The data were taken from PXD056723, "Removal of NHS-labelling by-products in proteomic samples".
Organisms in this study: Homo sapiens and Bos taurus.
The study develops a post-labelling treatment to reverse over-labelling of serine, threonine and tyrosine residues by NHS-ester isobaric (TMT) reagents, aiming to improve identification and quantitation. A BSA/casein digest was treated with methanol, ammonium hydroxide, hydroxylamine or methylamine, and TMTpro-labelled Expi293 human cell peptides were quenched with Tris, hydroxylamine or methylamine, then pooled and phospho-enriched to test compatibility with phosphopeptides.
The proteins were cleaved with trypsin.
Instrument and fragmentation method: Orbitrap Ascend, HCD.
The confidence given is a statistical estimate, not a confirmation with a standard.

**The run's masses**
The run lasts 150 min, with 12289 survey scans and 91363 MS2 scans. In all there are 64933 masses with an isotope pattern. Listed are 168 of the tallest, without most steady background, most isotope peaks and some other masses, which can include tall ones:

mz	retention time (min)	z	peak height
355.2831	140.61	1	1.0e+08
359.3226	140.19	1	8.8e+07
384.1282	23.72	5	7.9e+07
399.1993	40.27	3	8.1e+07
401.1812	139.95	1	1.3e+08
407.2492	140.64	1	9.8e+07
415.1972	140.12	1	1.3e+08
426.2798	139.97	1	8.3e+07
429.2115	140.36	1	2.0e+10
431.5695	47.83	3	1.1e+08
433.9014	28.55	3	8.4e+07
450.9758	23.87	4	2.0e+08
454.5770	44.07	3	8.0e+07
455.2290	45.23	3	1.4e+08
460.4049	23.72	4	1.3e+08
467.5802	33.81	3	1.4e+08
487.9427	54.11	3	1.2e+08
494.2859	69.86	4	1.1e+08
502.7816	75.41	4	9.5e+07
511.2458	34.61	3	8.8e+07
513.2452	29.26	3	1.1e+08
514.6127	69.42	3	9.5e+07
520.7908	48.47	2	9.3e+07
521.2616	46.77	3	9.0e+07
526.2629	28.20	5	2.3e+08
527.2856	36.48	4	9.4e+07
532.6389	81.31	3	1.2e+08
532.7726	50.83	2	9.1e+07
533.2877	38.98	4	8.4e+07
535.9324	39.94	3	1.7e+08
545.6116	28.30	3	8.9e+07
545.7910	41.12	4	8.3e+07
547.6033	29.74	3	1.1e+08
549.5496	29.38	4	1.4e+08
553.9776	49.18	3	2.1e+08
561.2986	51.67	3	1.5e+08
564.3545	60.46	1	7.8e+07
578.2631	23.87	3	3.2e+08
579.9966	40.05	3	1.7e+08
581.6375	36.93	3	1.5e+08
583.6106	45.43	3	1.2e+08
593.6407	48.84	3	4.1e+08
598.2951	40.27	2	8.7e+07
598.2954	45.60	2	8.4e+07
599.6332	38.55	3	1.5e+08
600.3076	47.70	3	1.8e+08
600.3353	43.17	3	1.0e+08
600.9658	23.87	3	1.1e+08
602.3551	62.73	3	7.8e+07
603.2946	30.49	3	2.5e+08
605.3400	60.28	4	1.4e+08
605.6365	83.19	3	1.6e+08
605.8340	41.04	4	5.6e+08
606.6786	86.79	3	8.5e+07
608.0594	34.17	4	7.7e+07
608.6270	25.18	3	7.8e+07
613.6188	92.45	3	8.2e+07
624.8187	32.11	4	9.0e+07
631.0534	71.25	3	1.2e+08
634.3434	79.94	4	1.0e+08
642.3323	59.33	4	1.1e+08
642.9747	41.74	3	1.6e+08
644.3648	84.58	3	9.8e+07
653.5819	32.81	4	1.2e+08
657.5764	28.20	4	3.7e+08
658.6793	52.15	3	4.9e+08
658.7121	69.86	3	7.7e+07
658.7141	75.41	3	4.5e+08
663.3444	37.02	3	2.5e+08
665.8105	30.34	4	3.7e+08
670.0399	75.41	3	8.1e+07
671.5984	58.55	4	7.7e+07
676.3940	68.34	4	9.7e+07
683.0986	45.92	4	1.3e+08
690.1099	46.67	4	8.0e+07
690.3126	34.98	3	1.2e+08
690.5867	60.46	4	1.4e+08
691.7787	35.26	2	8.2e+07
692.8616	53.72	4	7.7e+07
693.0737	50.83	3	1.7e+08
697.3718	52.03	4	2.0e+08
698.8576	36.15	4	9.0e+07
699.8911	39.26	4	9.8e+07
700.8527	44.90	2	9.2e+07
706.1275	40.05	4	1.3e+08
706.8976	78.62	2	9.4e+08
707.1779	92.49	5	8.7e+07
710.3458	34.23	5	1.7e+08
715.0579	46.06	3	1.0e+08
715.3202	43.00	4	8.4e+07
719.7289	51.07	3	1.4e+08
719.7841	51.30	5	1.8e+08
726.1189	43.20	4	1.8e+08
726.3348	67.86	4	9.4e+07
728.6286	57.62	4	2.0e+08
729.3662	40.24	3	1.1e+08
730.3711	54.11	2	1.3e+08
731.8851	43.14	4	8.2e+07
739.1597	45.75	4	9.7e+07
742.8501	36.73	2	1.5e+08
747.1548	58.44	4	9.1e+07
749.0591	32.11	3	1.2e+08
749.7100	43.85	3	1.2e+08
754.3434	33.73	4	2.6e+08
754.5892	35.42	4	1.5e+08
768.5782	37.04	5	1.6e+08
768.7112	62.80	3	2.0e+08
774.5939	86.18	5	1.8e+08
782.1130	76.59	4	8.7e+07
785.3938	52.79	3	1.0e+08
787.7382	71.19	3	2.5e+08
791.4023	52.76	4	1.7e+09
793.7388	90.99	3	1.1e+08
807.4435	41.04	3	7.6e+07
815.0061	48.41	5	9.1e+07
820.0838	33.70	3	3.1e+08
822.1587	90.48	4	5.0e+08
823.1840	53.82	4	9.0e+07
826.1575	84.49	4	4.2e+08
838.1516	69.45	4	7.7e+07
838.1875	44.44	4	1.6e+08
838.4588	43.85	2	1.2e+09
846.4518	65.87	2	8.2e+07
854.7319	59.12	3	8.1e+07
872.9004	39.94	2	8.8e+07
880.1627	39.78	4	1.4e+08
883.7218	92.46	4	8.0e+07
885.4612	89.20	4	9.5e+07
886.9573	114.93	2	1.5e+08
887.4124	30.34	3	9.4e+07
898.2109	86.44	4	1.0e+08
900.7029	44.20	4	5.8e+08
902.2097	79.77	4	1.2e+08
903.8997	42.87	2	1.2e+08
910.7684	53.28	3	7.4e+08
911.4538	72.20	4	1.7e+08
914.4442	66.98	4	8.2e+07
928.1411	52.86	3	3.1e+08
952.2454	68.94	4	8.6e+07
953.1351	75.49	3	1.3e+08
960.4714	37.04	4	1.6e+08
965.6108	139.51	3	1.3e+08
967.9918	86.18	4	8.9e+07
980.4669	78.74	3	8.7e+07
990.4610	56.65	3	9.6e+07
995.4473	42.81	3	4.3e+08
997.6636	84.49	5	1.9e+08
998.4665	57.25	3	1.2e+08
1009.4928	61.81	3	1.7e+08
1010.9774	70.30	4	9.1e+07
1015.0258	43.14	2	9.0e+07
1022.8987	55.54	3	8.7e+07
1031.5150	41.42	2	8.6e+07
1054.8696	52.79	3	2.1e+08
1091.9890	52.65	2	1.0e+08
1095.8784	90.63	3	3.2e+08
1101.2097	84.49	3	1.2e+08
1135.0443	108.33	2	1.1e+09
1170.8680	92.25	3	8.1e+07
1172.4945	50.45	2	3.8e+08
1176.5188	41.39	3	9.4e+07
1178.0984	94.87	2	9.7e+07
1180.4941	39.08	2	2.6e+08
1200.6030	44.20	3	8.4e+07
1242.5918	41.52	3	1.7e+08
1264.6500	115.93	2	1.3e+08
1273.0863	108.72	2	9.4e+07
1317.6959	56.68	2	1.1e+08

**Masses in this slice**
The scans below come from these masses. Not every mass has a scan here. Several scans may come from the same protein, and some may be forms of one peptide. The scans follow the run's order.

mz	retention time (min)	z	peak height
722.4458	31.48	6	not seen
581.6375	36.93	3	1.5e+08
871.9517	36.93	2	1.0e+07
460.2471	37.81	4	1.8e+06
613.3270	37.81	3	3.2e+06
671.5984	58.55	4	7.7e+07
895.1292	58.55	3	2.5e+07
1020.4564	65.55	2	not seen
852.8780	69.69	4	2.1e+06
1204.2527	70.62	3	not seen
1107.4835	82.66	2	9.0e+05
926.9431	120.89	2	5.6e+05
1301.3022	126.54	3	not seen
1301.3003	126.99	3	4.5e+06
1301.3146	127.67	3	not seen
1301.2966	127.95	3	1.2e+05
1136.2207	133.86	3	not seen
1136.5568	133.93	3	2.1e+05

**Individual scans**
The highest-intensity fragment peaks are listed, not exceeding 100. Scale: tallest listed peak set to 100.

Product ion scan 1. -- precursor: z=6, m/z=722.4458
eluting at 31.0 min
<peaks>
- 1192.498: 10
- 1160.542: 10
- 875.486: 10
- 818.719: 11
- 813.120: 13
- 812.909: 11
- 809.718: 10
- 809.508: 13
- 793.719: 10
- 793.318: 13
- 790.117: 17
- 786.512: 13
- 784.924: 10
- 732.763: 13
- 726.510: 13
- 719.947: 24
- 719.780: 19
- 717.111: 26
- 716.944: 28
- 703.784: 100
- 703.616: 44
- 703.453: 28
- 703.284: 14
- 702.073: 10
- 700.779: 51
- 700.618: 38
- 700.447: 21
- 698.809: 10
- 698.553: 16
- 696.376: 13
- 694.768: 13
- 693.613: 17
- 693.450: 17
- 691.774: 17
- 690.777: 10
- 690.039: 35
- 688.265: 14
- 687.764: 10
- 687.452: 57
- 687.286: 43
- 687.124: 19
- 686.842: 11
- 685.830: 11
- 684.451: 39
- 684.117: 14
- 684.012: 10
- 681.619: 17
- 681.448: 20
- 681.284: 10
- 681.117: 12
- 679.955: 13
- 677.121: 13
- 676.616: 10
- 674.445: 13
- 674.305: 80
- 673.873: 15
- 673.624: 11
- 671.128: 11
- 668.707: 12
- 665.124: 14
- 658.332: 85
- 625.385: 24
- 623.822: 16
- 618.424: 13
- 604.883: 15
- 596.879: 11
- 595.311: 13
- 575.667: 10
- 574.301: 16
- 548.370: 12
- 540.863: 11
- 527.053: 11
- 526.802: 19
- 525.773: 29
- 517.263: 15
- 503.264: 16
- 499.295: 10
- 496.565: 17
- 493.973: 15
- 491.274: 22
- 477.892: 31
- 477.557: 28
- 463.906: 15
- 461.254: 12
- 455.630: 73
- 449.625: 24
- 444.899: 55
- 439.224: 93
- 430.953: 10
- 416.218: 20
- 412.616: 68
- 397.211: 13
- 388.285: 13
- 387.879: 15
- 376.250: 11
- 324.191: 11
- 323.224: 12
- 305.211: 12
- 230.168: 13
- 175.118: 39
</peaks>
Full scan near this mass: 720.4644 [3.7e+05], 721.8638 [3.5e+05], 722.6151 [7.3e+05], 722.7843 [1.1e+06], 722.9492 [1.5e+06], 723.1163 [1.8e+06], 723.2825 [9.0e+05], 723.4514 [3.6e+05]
Interpreted peaks: none
Interpretation: unidentified

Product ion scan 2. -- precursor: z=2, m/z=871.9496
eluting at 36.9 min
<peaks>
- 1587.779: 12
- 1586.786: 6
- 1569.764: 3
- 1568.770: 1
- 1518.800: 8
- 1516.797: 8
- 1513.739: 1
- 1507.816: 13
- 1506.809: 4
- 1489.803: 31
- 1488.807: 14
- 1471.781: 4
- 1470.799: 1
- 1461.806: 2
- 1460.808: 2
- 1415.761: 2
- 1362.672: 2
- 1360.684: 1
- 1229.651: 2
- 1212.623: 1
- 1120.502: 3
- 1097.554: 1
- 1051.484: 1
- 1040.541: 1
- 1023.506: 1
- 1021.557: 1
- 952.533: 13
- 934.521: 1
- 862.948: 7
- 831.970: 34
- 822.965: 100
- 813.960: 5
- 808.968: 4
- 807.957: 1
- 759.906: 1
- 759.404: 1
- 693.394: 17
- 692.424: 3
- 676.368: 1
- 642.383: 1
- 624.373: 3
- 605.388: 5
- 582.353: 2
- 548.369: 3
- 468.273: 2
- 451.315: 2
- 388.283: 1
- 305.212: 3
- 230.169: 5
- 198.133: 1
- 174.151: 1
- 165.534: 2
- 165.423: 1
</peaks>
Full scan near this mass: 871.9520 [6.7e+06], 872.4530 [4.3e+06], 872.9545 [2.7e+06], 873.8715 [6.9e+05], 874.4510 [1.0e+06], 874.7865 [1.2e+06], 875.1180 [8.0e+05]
Interpreted peaks: 451.315 is y1 +K(+304.21), 548.369 is y2 +P, 605.388 is y3 +G, 692.424 is y4 +S, 952.533 is y6 +PY, 468.273 is b1 +(+304.21)-Y, 624.373 is b2 +R, 1051.484 is b5 +S(+79.97)PY, 934.521 is y6-H2O, 1021.557 is y7-H3PO4, 693.394 is b3-H3PO4, 1040.541 is b6-H3PO4, 1120.502 is b6-H2O, 1097.554 is b7-H3PO4, 822.965 is prec-H3PO4²⁺, 862.948 is prec-H2O²⁺, 305.212 is whole tag
Interpretation: (+304.21)-YRS(+79.97)PYSGPK(+304.21) (0.99)
From: RNA-binding protein 39 (RBM39, Q14498)

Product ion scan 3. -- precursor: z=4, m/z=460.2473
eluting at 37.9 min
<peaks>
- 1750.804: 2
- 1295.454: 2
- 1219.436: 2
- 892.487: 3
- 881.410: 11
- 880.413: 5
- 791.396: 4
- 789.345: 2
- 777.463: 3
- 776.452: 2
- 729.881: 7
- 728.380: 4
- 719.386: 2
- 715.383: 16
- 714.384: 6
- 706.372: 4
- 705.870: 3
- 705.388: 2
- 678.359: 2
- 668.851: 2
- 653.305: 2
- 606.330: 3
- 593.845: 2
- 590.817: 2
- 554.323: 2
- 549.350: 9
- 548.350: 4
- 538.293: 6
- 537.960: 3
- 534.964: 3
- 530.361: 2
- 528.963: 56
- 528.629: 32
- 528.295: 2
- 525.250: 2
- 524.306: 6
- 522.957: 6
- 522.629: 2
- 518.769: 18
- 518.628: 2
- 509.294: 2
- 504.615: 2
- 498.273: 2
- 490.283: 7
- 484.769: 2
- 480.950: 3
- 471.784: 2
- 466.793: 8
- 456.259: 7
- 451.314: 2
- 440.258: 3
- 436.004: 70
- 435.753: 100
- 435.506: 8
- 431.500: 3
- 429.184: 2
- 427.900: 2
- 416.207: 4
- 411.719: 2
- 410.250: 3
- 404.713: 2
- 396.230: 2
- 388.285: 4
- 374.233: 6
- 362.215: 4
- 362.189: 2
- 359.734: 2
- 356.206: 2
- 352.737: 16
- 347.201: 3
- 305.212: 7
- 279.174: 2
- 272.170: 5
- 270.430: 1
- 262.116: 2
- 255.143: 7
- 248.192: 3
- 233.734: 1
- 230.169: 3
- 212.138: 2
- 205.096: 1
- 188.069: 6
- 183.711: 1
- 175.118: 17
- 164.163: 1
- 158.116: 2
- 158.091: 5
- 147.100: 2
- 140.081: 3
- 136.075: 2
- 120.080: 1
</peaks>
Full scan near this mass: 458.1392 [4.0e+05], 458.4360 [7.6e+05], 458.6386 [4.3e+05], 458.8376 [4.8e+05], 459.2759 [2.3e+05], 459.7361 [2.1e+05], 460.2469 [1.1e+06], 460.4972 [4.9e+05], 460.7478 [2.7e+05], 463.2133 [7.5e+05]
Interpreted peaks: 175.118 is y1 +R, 272.170 is y2 +P, 352.737 is y3²⁺ +K(+304.21), 410.250 is y4²⁺ +D, 466.793 is y5²⁺ +L, 524.306 is y6²⁺ +D, 456.259 is y8³⁺ +YR, 158.091 is y1-NH3, 255.143 is y2-NH3, 593.845 is y7-NH3²⁺, 347.201 is b3-H3PO4²⁺, 404.713 is b4-H3PO4²⁺, 518.769 is b6-H3PO4²⁺, 435.753 is prec-H3PO4⁴⁺, 136.075 is immonium Y, 305.212 is whole tag, 436.004 is prec-H3PO4⁴⁺ M+1
Interpretation: (+304.21)-S(+79.97)YRDLDK(+304.21)PR (0.99)
From: Pre-mRNA-splicing factor 38A (PRPF38A, Q8NAV1)

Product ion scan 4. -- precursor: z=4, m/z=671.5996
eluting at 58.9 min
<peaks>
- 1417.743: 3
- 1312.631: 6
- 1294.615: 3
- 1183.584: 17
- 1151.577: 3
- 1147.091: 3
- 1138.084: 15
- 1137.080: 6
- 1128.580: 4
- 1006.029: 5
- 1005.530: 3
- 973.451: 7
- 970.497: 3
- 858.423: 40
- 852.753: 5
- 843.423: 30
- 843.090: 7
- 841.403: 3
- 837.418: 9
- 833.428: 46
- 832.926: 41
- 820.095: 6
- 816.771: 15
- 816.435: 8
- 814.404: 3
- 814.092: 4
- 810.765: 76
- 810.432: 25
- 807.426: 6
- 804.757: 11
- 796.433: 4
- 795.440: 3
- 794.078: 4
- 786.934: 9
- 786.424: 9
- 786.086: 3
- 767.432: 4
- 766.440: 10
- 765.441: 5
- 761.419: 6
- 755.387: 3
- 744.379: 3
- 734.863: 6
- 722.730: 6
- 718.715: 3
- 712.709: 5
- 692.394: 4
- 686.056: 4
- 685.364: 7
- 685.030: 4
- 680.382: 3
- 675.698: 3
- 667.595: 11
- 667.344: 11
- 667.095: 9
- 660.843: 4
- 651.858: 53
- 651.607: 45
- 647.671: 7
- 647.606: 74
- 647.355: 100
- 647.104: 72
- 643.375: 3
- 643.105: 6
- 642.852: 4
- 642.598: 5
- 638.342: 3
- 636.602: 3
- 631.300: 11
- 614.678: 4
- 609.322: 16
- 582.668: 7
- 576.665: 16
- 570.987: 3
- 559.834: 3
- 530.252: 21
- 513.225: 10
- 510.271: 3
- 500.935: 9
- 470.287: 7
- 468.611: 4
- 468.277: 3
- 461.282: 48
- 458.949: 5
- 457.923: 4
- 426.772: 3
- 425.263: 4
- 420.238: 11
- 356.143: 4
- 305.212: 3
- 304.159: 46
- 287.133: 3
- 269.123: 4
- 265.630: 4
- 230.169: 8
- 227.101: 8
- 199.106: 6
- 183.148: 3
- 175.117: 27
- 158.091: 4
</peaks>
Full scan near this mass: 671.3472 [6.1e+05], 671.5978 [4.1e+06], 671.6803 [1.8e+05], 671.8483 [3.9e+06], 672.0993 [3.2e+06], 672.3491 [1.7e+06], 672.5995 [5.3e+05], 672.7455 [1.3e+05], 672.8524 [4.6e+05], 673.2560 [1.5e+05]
Interpreted peaks: 175.117 is y1 +R, 304.159 is y2 +E, 530.252 is y4 +PE, 265.630 is y4²⁺, 631.300 is y5 +T, 744.379 is y6 +L, 858.423 is y7 +N, 973.451 is y8 +D, 1183.584 is y10 +PI, 1312.631 is y11 +E, 734.863 is y12²⁺ +R, 832.926 is y14²⁺ +PV, 755.387 is y16³⁺ +K(+304.21)S(+79.97), 420.238 is b1 +(+304.21)-D, 426.772 is b2²⁺ +K(+304.21), 510.271 is b3²⁺ +S(+79.97), 457.923 is b6³⁺ +PVR, 500.935 is b7³⁺ +E, 609.322 is b10³⁺ +PID, 970.497 is b11²⁺ +N, 685.030 is b12³⁺ +L, 718.715 is b13³⁺ +T, 794.078 is b15³⁺ +PE, 158.091 is y1-NH3, 287.133 is y2-NH3, 513.225 is y4-NH3, 841.403 is y7-NH3, 1294.615 is y11-H2O, 461.282 is b3-H3PO4²⁺, 647.104 is prec-H3PO4⁴⁺, 667.095 is prec-H2O⁴⁺, 667.344 is prec-NH3⁴⁺, 199.106 is internal TP, 227.101 is internal EP, 356.143 is internal PEE, 305.212 is whole tag, 647.355 is prec-H3PO4⁴⁺ M+1, 647.606 is prec-H3PO4⁴⁺ M+2, 667.595 is prec-NH3⁴⁺ M+1, 685.364 is b12³⁺ M+1, 833.428 is y14²⁺ M+1
Interpretation: (+304.21)-DK(+304.21)S(+79.97)PVREPIDNLTPEER (0.99)
From: RNA-binding protein 39 (RBM39, Q14498)

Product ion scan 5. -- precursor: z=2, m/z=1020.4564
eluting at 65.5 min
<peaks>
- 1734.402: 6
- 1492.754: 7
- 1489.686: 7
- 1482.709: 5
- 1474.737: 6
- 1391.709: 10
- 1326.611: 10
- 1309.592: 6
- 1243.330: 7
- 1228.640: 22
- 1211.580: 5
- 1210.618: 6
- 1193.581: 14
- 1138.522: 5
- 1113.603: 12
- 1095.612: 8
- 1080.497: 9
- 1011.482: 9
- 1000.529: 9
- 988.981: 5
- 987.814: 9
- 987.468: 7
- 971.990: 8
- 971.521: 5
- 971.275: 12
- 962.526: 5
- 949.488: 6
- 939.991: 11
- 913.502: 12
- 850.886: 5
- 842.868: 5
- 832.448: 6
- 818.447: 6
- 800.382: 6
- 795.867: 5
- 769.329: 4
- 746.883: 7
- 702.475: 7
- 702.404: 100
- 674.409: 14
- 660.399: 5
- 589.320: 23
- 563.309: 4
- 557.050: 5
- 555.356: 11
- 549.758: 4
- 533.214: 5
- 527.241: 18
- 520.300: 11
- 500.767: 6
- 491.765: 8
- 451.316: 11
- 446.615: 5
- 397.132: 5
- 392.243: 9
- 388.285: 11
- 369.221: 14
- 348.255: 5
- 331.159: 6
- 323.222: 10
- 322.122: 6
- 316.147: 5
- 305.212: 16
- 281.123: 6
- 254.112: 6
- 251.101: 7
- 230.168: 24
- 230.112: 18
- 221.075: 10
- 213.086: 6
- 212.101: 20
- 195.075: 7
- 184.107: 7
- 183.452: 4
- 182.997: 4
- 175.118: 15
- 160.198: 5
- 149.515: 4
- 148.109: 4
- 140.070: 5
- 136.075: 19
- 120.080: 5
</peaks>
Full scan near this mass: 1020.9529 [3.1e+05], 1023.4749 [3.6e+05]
Interpreted peaks: 221.075 is y2 +SD, 322.122 is y3 +T, 392.243 is b1 +(+304.21)-S, 520.300 is b2 +Q, 800.382 is b4 +S(+79.97)L, 1011.482 is b6 +PN, 1211.580 is b8 +SL, 1326.611 is b9 +D, 1489.686 is b10 +Y, 533.214 is y5-H2O, 589.320 is b3-H3PO4, 702.404 is b4-H3PO4, 913.502 is b6-H3PO4, 1000.529 is b7-H3PO4, 1080.497 is b7-H2O, 1113.603 is b8-H3PO4, 1193.581 is b8-H2O, 1228.640 is b9-H3PO4, 1309.592 is b9-NH3, 1391.709 is b10-H3PO4, 1492.754 is b11-H3PO4, 184.107 is internal PN-CO, 212.101 is internal PN, 230.112 is internal TQ, 316.147 is internal SLD, 331.159 is internal TQT, 527.241 is internal PNSLD, 136.075 is immonium Y, 305.212 is whole tag
Interpretation: (+304.21)-SQS(+79.97)LPNSLDYTQTSD (0.99)
From: Regulator of microtubule dynamics protein 3 (RMDN3, Q96TC7)

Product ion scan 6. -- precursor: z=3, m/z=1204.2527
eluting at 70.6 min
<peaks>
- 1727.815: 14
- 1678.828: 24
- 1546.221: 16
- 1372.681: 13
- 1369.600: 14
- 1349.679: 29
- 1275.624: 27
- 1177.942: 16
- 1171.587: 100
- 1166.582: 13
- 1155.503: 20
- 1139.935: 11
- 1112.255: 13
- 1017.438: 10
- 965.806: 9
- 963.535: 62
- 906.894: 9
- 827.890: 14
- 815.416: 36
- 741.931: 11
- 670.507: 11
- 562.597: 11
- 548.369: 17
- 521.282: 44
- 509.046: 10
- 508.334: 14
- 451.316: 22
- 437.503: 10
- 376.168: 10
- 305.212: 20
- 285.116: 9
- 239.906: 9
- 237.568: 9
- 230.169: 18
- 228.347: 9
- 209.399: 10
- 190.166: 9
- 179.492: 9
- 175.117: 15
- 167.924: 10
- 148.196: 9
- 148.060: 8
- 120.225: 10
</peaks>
Interpreted peaks: 451.316 is y1 +K(+304.21), 508.334 is y2 +G, 963.535 is y6, 741.931 is y8²⁺ +SK(+304.21), 1349.679 is y19²⁺, 521.282 is b2 +(+304.21)-SE, 815.416 is b5-H3PO4, 1275.624 is b18-H3PO4²⁺, 1171.587 is prec-H3PO4³⁺, 305.212 is whole tag
Interpretation: (+304.21)-SEPQS(+79.97)PTEELSEAETESK(+304.21)PQTEGK(+304.21) (0.90)
From: Sorting nexin-19 (SNX19, Q92543)

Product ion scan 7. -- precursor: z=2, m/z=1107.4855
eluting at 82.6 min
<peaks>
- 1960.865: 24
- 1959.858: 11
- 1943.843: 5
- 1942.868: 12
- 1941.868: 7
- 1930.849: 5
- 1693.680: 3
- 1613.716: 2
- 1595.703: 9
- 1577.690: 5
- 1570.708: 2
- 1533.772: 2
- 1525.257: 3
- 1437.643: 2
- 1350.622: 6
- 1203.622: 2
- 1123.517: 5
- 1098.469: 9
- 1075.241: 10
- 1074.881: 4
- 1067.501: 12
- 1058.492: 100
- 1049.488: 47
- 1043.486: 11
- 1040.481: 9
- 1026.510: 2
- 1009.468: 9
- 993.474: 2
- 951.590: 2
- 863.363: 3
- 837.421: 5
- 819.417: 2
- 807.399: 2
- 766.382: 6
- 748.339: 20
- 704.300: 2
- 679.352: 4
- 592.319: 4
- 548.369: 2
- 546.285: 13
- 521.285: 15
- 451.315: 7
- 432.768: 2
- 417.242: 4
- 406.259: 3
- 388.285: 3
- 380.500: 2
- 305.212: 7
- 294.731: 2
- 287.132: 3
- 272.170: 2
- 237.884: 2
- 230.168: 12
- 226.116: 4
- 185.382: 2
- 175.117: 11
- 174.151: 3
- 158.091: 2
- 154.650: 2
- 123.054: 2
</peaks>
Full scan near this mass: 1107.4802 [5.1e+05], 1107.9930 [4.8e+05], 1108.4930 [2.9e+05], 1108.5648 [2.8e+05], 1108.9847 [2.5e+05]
Interpreted peaks: 175.117 is y1 +R, 417.242 is y3 +LE, 546.285 is y4 +E, 748.339 is y6 +SD, 863.363 is y7 +D, 1123.517 is y9 +FL, 1693.680 is y15, 406.259 is b1 +(+304.21)-T, 521.285 is b2 +D, 592.319 is b3 +A, 679.352 is b4 +S, 766.382 is b5 +S, 837.421 is b6 +A, 158.091 is y1-NH3, 287.132 is y2-NH3, 1437.643 is y13-H3PO4, 1595.703 is y15-H3PO4, 819.417 is b6-H2O, 993.474 is b8-H3PO4, 1570.708 is b13-H3PO4, 1941.868 is b16-H3PO4, 1058.492 is prec-H3PO4²⁺, 1098.469 is prec-H2O²⁺, 305.212 is whole tag, 1942.868 is b16-H3PO4 M+1
Interpretation: (+304.21)-TDASSASS(+79.97)FLDSDELER (0.60); else (+304.21)-TDASSAS(+79.97)SFLDSDELER (0.35)
From: RNA-binding protein 39 (RBM39, Q14498)

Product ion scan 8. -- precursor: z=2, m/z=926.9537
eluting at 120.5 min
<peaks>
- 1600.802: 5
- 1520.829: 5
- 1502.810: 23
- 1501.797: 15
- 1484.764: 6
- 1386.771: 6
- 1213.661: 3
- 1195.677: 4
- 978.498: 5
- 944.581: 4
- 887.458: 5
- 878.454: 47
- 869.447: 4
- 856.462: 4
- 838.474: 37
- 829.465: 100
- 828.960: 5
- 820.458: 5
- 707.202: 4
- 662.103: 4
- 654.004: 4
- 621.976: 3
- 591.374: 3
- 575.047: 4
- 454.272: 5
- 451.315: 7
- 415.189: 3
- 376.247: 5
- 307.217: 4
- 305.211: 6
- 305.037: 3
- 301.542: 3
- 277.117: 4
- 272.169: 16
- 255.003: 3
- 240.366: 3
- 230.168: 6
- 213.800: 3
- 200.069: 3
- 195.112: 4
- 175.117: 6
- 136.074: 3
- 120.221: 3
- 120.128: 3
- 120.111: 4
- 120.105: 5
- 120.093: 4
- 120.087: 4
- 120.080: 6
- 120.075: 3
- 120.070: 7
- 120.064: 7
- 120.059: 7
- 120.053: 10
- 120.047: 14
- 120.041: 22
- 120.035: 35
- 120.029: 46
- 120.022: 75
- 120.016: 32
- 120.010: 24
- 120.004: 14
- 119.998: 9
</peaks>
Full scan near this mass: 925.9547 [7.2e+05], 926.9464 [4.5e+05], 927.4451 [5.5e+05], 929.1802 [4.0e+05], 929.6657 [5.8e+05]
Interpreted peaks: none
Interpretation: unidentified

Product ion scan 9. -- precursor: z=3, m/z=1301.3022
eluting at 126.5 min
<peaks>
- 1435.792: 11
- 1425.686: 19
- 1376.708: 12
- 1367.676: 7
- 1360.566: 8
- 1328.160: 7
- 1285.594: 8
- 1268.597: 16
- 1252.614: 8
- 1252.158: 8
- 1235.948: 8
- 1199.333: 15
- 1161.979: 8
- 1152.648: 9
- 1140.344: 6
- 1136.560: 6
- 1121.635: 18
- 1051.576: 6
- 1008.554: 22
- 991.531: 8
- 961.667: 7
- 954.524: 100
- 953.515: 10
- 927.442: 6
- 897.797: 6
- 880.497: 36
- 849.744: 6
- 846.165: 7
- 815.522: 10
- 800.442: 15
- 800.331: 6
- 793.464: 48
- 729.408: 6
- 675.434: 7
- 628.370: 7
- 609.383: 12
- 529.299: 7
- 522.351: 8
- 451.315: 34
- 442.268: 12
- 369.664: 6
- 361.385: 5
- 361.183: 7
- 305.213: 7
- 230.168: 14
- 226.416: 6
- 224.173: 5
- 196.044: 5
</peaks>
Interpreted peaks: 451.315 is y1 +K(+304.21), 522.351 is y2 +A, 609.383 is y3 +S, 793.464 is y5 +PS, 880.497 is y6 +S, 1008.554 is y7 +Q, 1121.635 is y8 +L, 1435.792 is y11 +SNL, 1425.686 is y25²⁺, 442.268 is b1 +(+304.21)-H, 529.299 is b2 +S, 628.370 is b3 +V, 729.408 is b4 +T, 800.442 is b5 +A, 991.531 is y7-NH3, 1376.708 is y25-H3PO4²⁺, 954.524 is b7-H3PO4, 1051.576 is b8-H3PO4, 1285.594 is b23-H3PO4²⁺, 305.213 is whole tag
Interpretation: (+304.21)-HSVTAAT(+79.97)PPPS(+79.97)PTSGESGDLLSNLLQSPSSAK(+304.21) (0.45); else (+304.21)-HSVTAAT(+79.97)PPPSPTSGES(+79.97)GDLLSNLLQSPSSAK(+304.21) (0.10); else (+304.21)-HSVTAAT(+79.97)PPPSPTS(+79.97)GESGDLLSNLLQSPSSAK(+304.21) (0.10); else (+304.21)-HSVTAATPPPS(+79.97)PTSGES(+79.97)GDLLSNLLQSPSSAK(+304.21) (0.05); else other (0.30)
From: Exportin-6 (XPO6, Q96QU8), if the peptide is right

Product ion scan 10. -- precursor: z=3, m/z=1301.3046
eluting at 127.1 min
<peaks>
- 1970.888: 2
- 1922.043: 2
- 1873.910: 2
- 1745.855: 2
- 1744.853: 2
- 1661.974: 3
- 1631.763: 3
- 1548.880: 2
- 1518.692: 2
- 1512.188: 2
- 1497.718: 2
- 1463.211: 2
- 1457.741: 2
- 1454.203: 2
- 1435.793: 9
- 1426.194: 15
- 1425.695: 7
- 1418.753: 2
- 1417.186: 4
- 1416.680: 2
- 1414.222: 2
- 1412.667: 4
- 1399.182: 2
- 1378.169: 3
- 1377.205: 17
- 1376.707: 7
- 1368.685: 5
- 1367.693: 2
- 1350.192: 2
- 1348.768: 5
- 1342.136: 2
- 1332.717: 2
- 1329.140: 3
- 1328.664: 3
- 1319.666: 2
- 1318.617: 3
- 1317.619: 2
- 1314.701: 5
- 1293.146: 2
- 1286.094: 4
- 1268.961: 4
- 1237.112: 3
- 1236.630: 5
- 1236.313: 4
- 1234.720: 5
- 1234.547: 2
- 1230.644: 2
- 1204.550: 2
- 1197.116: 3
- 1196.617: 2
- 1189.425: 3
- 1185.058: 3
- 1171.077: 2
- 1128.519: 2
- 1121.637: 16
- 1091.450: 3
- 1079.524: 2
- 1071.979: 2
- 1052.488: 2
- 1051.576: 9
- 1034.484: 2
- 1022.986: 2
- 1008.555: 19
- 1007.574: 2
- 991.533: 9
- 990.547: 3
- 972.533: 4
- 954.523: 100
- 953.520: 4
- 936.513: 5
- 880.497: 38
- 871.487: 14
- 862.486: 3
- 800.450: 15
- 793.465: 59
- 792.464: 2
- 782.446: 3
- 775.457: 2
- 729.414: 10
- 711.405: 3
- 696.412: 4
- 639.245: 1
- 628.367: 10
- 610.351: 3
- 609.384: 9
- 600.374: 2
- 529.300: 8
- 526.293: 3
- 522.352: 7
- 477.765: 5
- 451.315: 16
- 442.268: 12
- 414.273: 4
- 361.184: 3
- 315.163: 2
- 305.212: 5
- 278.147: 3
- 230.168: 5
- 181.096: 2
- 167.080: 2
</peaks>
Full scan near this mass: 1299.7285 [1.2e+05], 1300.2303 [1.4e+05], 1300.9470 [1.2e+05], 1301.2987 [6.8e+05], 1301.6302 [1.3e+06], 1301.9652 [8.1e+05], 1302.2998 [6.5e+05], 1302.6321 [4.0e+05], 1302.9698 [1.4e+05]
Interpreted peaks: 451.315 is y1 +K(+304.21), 522.352 is y2 +A, 609.384 is y3 +S, 696.412 is y4 +S, 793.465 is y5 +P, 880.497 is y6 +S, 1008.555 is y7 +Q, 1121.637 is y8 +L, 1234.720 is y9 +L, 1348.768 is y10 +N, 1435.793 is y11 +S, 1548.880 is y12 +L, 1196.617 is y21²⁺, 1425.695 is y25²⁺, 442.268 is b1 +(+304.21)-H, 529.300 is b2 +S, 628.367 is b3 +V, 729.414 is b4 +T, 800.450 is b5 +A, 871.487 is b6 +A, 775.457 is y5-H2O, 862.486 is y6-H2O, 990.547 is y7-H2O, 991.533 is y7-NH3, 1376.707 is y25-H3PO4²⁺, 1416.680 is y25-H2O²⁺, 1417.186 is y25-NH3²⁺, 610.351 is b3-H2O, 711.405 is b4-H2O, 782.446 is b5-H2O, 954.523 is b7-H3PO4, 1034.484 is b7-H2O, 477.765 is b7-H3PO4²⁺, 1051.576 is b8-H3PO4, 526.293 is b8-H3PO4²⁺, 1412.667 is b11-H3PO4, 1970.888 is b17-H3PO4, 1071.979 is b19-H3PO4²⁺, 1128.519 is b20-H3PO4²⁺, 1185.058 is b21-H3PO4²⁺, 1342.136 is b24-H3PO4²⁺, 414.273 is a1, 600.374 is a3, 315.163 is internal LSN, 305.212 is whole tag, 1197.116 is y21²⁺ M+1, 1377.205 is y25-H3PO4²⁺ M+1, 1426.194 is y25²⁺ M+1
Interpretation: (+304.21)-HSVTAAT(+79.97)PPPS(+79.97)PTSGESGDLLSNLLQSPSSAK(+304.21) (0.80); else (+304.21)-HSVTAAT(+79.97)PPPSPTSGES(+79.97)GDLLSNLLQSPSSAK(+304.21) (0.10); else (+304.21)-HSVTAAT(+79.97)PPPSPTS(+79.97)GESGDLLSNLLQSPSSAK(+304.21) (0.05)
From: Exportin-6 (XPO6, Q96QU8)

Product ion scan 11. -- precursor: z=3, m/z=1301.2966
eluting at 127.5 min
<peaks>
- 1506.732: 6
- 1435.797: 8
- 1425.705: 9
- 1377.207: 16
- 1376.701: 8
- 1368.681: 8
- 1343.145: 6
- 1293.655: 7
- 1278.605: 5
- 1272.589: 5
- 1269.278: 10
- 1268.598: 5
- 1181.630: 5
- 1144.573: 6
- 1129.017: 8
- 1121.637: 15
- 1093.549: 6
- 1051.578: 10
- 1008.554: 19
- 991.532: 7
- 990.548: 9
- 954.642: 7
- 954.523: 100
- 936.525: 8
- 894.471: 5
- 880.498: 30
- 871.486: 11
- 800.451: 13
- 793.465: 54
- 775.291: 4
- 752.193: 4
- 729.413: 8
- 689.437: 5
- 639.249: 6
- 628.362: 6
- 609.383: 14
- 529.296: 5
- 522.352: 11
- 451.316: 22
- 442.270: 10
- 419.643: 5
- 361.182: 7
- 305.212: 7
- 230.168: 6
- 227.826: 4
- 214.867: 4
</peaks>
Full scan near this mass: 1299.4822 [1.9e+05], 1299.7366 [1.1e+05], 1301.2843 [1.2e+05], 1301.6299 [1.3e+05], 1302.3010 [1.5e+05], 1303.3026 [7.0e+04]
Interpreted peaks: 451.316 is y1 +K(+304.21), 522.352 is y2 +A, 609.383 is y3 +S, 793.465 is y5 +PS, 880.498 is y6 +S, 1008.554 is y7 +Q, 1121.637 is y8 +L, 1435.797 is y11 +SNL, 1425.705 is y25²⁺, 442.270 is b1 +(+304.21)-H, 529.296 is b2 +S, 628.362 is b3 +V, 729.413 is b4 +T, 800.451 is b5 +A, 871.486 is b6 +A, 990.548 is y7-H2O, 991.532 is y7-NH3, 1376.701 is y25-H3PO4²⁺, 954.523 is b7-H3PO4, 1051.578 is b8-H3PO4, 305.212 is whole tag, 1377.207 is y25-H3PO4²⁺ M+1
Interpretation: (+304.21)-HSVTAAT(+79.97)PPPS(+79.97)PTSGESGDLLSNLLQSPSSAK(+304.21) (0.45); else (+304.21)-HSVTAAT(+79.97)PPPSPTSGES(+79.97)GDLLSNLLQSPSSAK(+304.21) (0.15); else (+304.21)-HSVTAAT(+79.97)PPPSPTS(+79.97)GESGDLLSNLLQSPSSAK(+304.21) (0.10); else (+304.21)-HSVTAATPPPS(+79.97)PTSGES(+79.97)GDLLSNLLQSPSSAK(+304.21) (0.05); else other (0.25)
From: Exportin-6 (XPO6, Q96QU8), if the peptide is right

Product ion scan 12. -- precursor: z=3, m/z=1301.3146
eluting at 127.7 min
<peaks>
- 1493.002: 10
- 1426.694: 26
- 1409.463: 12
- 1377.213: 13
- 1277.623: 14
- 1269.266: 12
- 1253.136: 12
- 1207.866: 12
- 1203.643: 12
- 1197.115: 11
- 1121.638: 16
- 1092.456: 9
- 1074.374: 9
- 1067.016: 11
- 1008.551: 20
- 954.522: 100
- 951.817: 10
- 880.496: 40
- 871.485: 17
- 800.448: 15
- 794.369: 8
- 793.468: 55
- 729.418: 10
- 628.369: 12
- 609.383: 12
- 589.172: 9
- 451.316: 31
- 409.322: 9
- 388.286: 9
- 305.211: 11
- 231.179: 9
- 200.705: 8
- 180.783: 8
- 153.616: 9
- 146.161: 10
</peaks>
Interpreted peaks: 451.316 is y1 +K(+304.21), 609.383 is y3 +SA, 793.468 is y5 +PS, 880.496 is y6 +S, 1008.551 is y7 +Q, 1121.638 is y8 +L, 628.369 is b3 +(+304.21)-HSV, 729.418 is b4 +T, 800.448 is b5 +A, 871.485 is b6 +A, 954.522 is b7-H3PO4, 305.211 is whole tag
Interpretation: (+304.21)-HSVTAAT(+79.97)PPPS(+79.97)PTSGESGDLLSNLLQSPSSAK(+304.21) (0.25); else (+304.21)-HSVTAATPPPS(+79.97)PTSGESGDLLS(+79.97)NLLQSPSSAK(+304.21) (0.10); else (+304.21)-HSVTAAT(+79.97)PPPSPTSGESGDLLS(+79.97)NLLQSPSSAK(+304.21) (0.10); else (+304.21)-HSVTAATPPPS(+79.97)PTSGES(+79.97)GDLLSNLLQSPSSAK(+304.21) (0.10); else other (0.45)
From: Exportin-6 (XPO6, Q96QU8), if the peptide is right

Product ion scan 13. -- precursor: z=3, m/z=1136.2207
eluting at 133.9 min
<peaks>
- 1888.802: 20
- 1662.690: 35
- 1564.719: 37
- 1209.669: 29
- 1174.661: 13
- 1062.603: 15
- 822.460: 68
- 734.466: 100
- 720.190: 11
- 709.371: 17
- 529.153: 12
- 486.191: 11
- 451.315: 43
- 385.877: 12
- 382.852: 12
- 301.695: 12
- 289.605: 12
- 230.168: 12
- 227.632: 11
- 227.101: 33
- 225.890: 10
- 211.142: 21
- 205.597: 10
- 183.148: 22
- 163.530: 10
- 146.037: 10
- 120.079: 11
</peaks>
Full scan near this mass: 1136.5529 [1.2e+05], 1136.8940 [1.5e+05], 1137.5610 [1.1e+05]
Interpreted peaks: 451.315 is y1 +K(+304.21), 734.466 is y4 +PSV, 1062.603 is y7 +AEQ, 1209.669 is y8 +F, 1662.690 is b11, 1888.802 is b13 +PE, 709.371 is b4-H3PO4, 822.460 is b5-H3PO4, 1564.719 is b11-H3PO4, 183.148 is internal LP-CO, 211.142 is internal LP, 227.101 is internal PE, 120.079 is immonium F
Interpretation: (+304.21)-STFS(+79.97)LPEEEEEPEPLVFAEQPSVK(+304.21) (0.50); else (+304.21)-S(+79.97)TFSLPEEEEEPEPLVFAEQPSVK(+304.21) (0.30); else (+304.21)-ST(+79.97)FSLPEEEEEPEPLVFAEQPSVK(+304.21) (0.05)
From: E3 ubiquitin-protein ligase TRAF7 (TRAF7, Q6Q0C0)

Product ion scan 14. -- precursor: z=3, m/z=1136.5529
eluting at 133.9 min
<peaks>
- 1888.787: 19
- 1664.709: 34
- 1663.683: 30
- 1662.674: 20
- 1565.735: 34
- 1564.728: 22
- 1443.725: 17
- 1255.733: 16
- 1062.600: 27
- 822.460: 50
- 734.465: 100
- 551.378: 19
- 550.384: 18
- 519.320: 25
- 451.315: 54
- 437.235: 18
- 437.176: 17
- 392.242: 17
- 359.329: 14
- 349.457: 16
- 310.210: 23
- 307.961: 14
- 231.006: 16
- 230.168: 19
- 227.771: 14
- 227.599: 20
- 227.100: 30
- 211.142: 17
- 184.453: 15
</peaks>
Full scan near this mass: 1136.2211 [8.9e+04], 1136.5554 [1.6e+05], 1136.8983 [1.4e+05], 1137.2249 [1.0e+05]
Interpreted peaks: 451.315 is y1 +K(+304.21), 550.384 is y2 +V, 734.465 is y4 +PS, 1062.600 is y7 +AEQ, 392.242 is b1 +(+304.21)-S, 1888.787 is b13, 822.460 is b5-H3PO4, 1564.728 is b11-H3PO4, 211.142 is internal LP, 227.100 is internal PE, 310.210 is internal PLV, 437.235 is internal PEPL, 1565.735 is b11-H3PO4 M+1
Interpretation: (+304.21)-STFS(+79.97)LPEEEEEPEPLVFAEQPSVK(+304.21) isolated at M+1 (0.70); else (+304.21)-ST(+79.97)FSLPEEEEEPEPLVFAEQPSVK(+304.21) isolated at M+1 (0.15); else other (0.15)
From: E3 ubiquitin-protein ligase TRAF7 (TRAF7, Q6Q0C0)

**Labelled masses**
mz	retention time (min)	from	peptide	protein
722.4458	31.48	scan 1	no label	-
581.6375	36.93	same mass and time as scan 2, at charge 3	(+304.21)-YRS(+79.97)PYSGPK(+304.21)	RBM39
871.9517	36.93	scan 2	(+304.21)-YRS(+79.97)PYSGPK(+304.21)	RBM39
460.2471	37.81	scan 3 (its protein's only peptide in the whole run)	(+304.21)-S(+79.97)YRDLDK(+304.21)PR	PRPF38A (rests on one peptide)
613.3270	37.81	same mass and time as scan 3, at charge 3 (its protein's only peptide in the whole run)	(+304.21)-S(+79.97)YRDLDK(+304.21)PR	PRPF38A (rests on one peptide)
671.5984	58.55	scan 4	(+304.21)-DK(+304.21)S(+79.97)PVREPIDNLTPEER	RBM39
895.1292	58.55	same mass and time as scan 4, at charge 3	(+304.21)-DK(+304.21)S(+79.97)PVREPIDNLTPEER	RBM39
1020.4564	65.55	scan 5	(+304.21)-SQS(+79.97)LPNSLDYTQTSD	RMDN3
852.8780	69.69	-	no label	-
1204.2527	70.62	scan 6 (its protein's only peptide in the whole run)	(+304.21)-SEPQS(+79.97)PTEELSEAETESK(+304.21)PQTEGK(+304.21)	SNX19 (rests on one peptide)
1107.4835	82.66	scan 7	(+304.21)-TDASSASS(+79.97)FLDSDELER (site uncertain)	RBM39
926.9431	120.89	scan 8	no label	-
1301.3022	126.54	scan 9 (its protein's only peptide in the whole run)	(+304.21)-HSVTAAT(+79.97)PPPS(+79.97)PTSGESGDLLSNLLQSPSSAK(+304.21) (only a guess)	XPO6, if the peptide is right (rests on one peptide)
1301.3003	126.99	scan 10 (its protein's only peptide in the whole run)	(+304.21)-HSVTAAT(+79.97)PPPS(+79.97)PTSGESGDLLSNLLQSPSSAK(+304.21) (site uncertain)	XPO6 (rests on one peptide)
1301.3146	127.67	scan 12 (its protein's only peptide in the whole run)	(+304.21)-HSVTAAT(+79.97)PPPS(+79.97)PTSGESGDLLSNLLQSPSSAK(+304.21) (only a guess)	XPO6, if the peptide is right (rests on one peptide)
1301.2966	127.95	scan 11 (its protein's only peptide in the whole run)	(+304.21)-HSVTAAT(+79.97)PPPS(+79.97)PTSGESGDLLSNLLQSPSSAK(+304.21) (only a guess)	XPO6, if the peptide is right (rests on one peptide)
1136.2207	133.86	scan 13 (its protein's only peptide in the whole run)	(+304.21)-STFS(+79.97)LPEEEEEPEPLVFAEQPSVK(+304.21) (site uncertain)	TRAF7 (rests on one peptide)
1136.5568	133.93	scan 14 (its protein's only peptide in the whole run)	(+304.21)-STFS(+79.97)LPEEEEEPEPLVFAEQPSVK(+304.21) isolated at M+1 (site uncertain)	TRAF7 (rests on one peptide)

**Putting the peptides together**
- Scans 2, 4 and 7: 3 peptides of RNA-binding protein 39 (RBM39, Q14498). These scans cover residues 95-103, 134-150 and 330-346 of its 530 residues.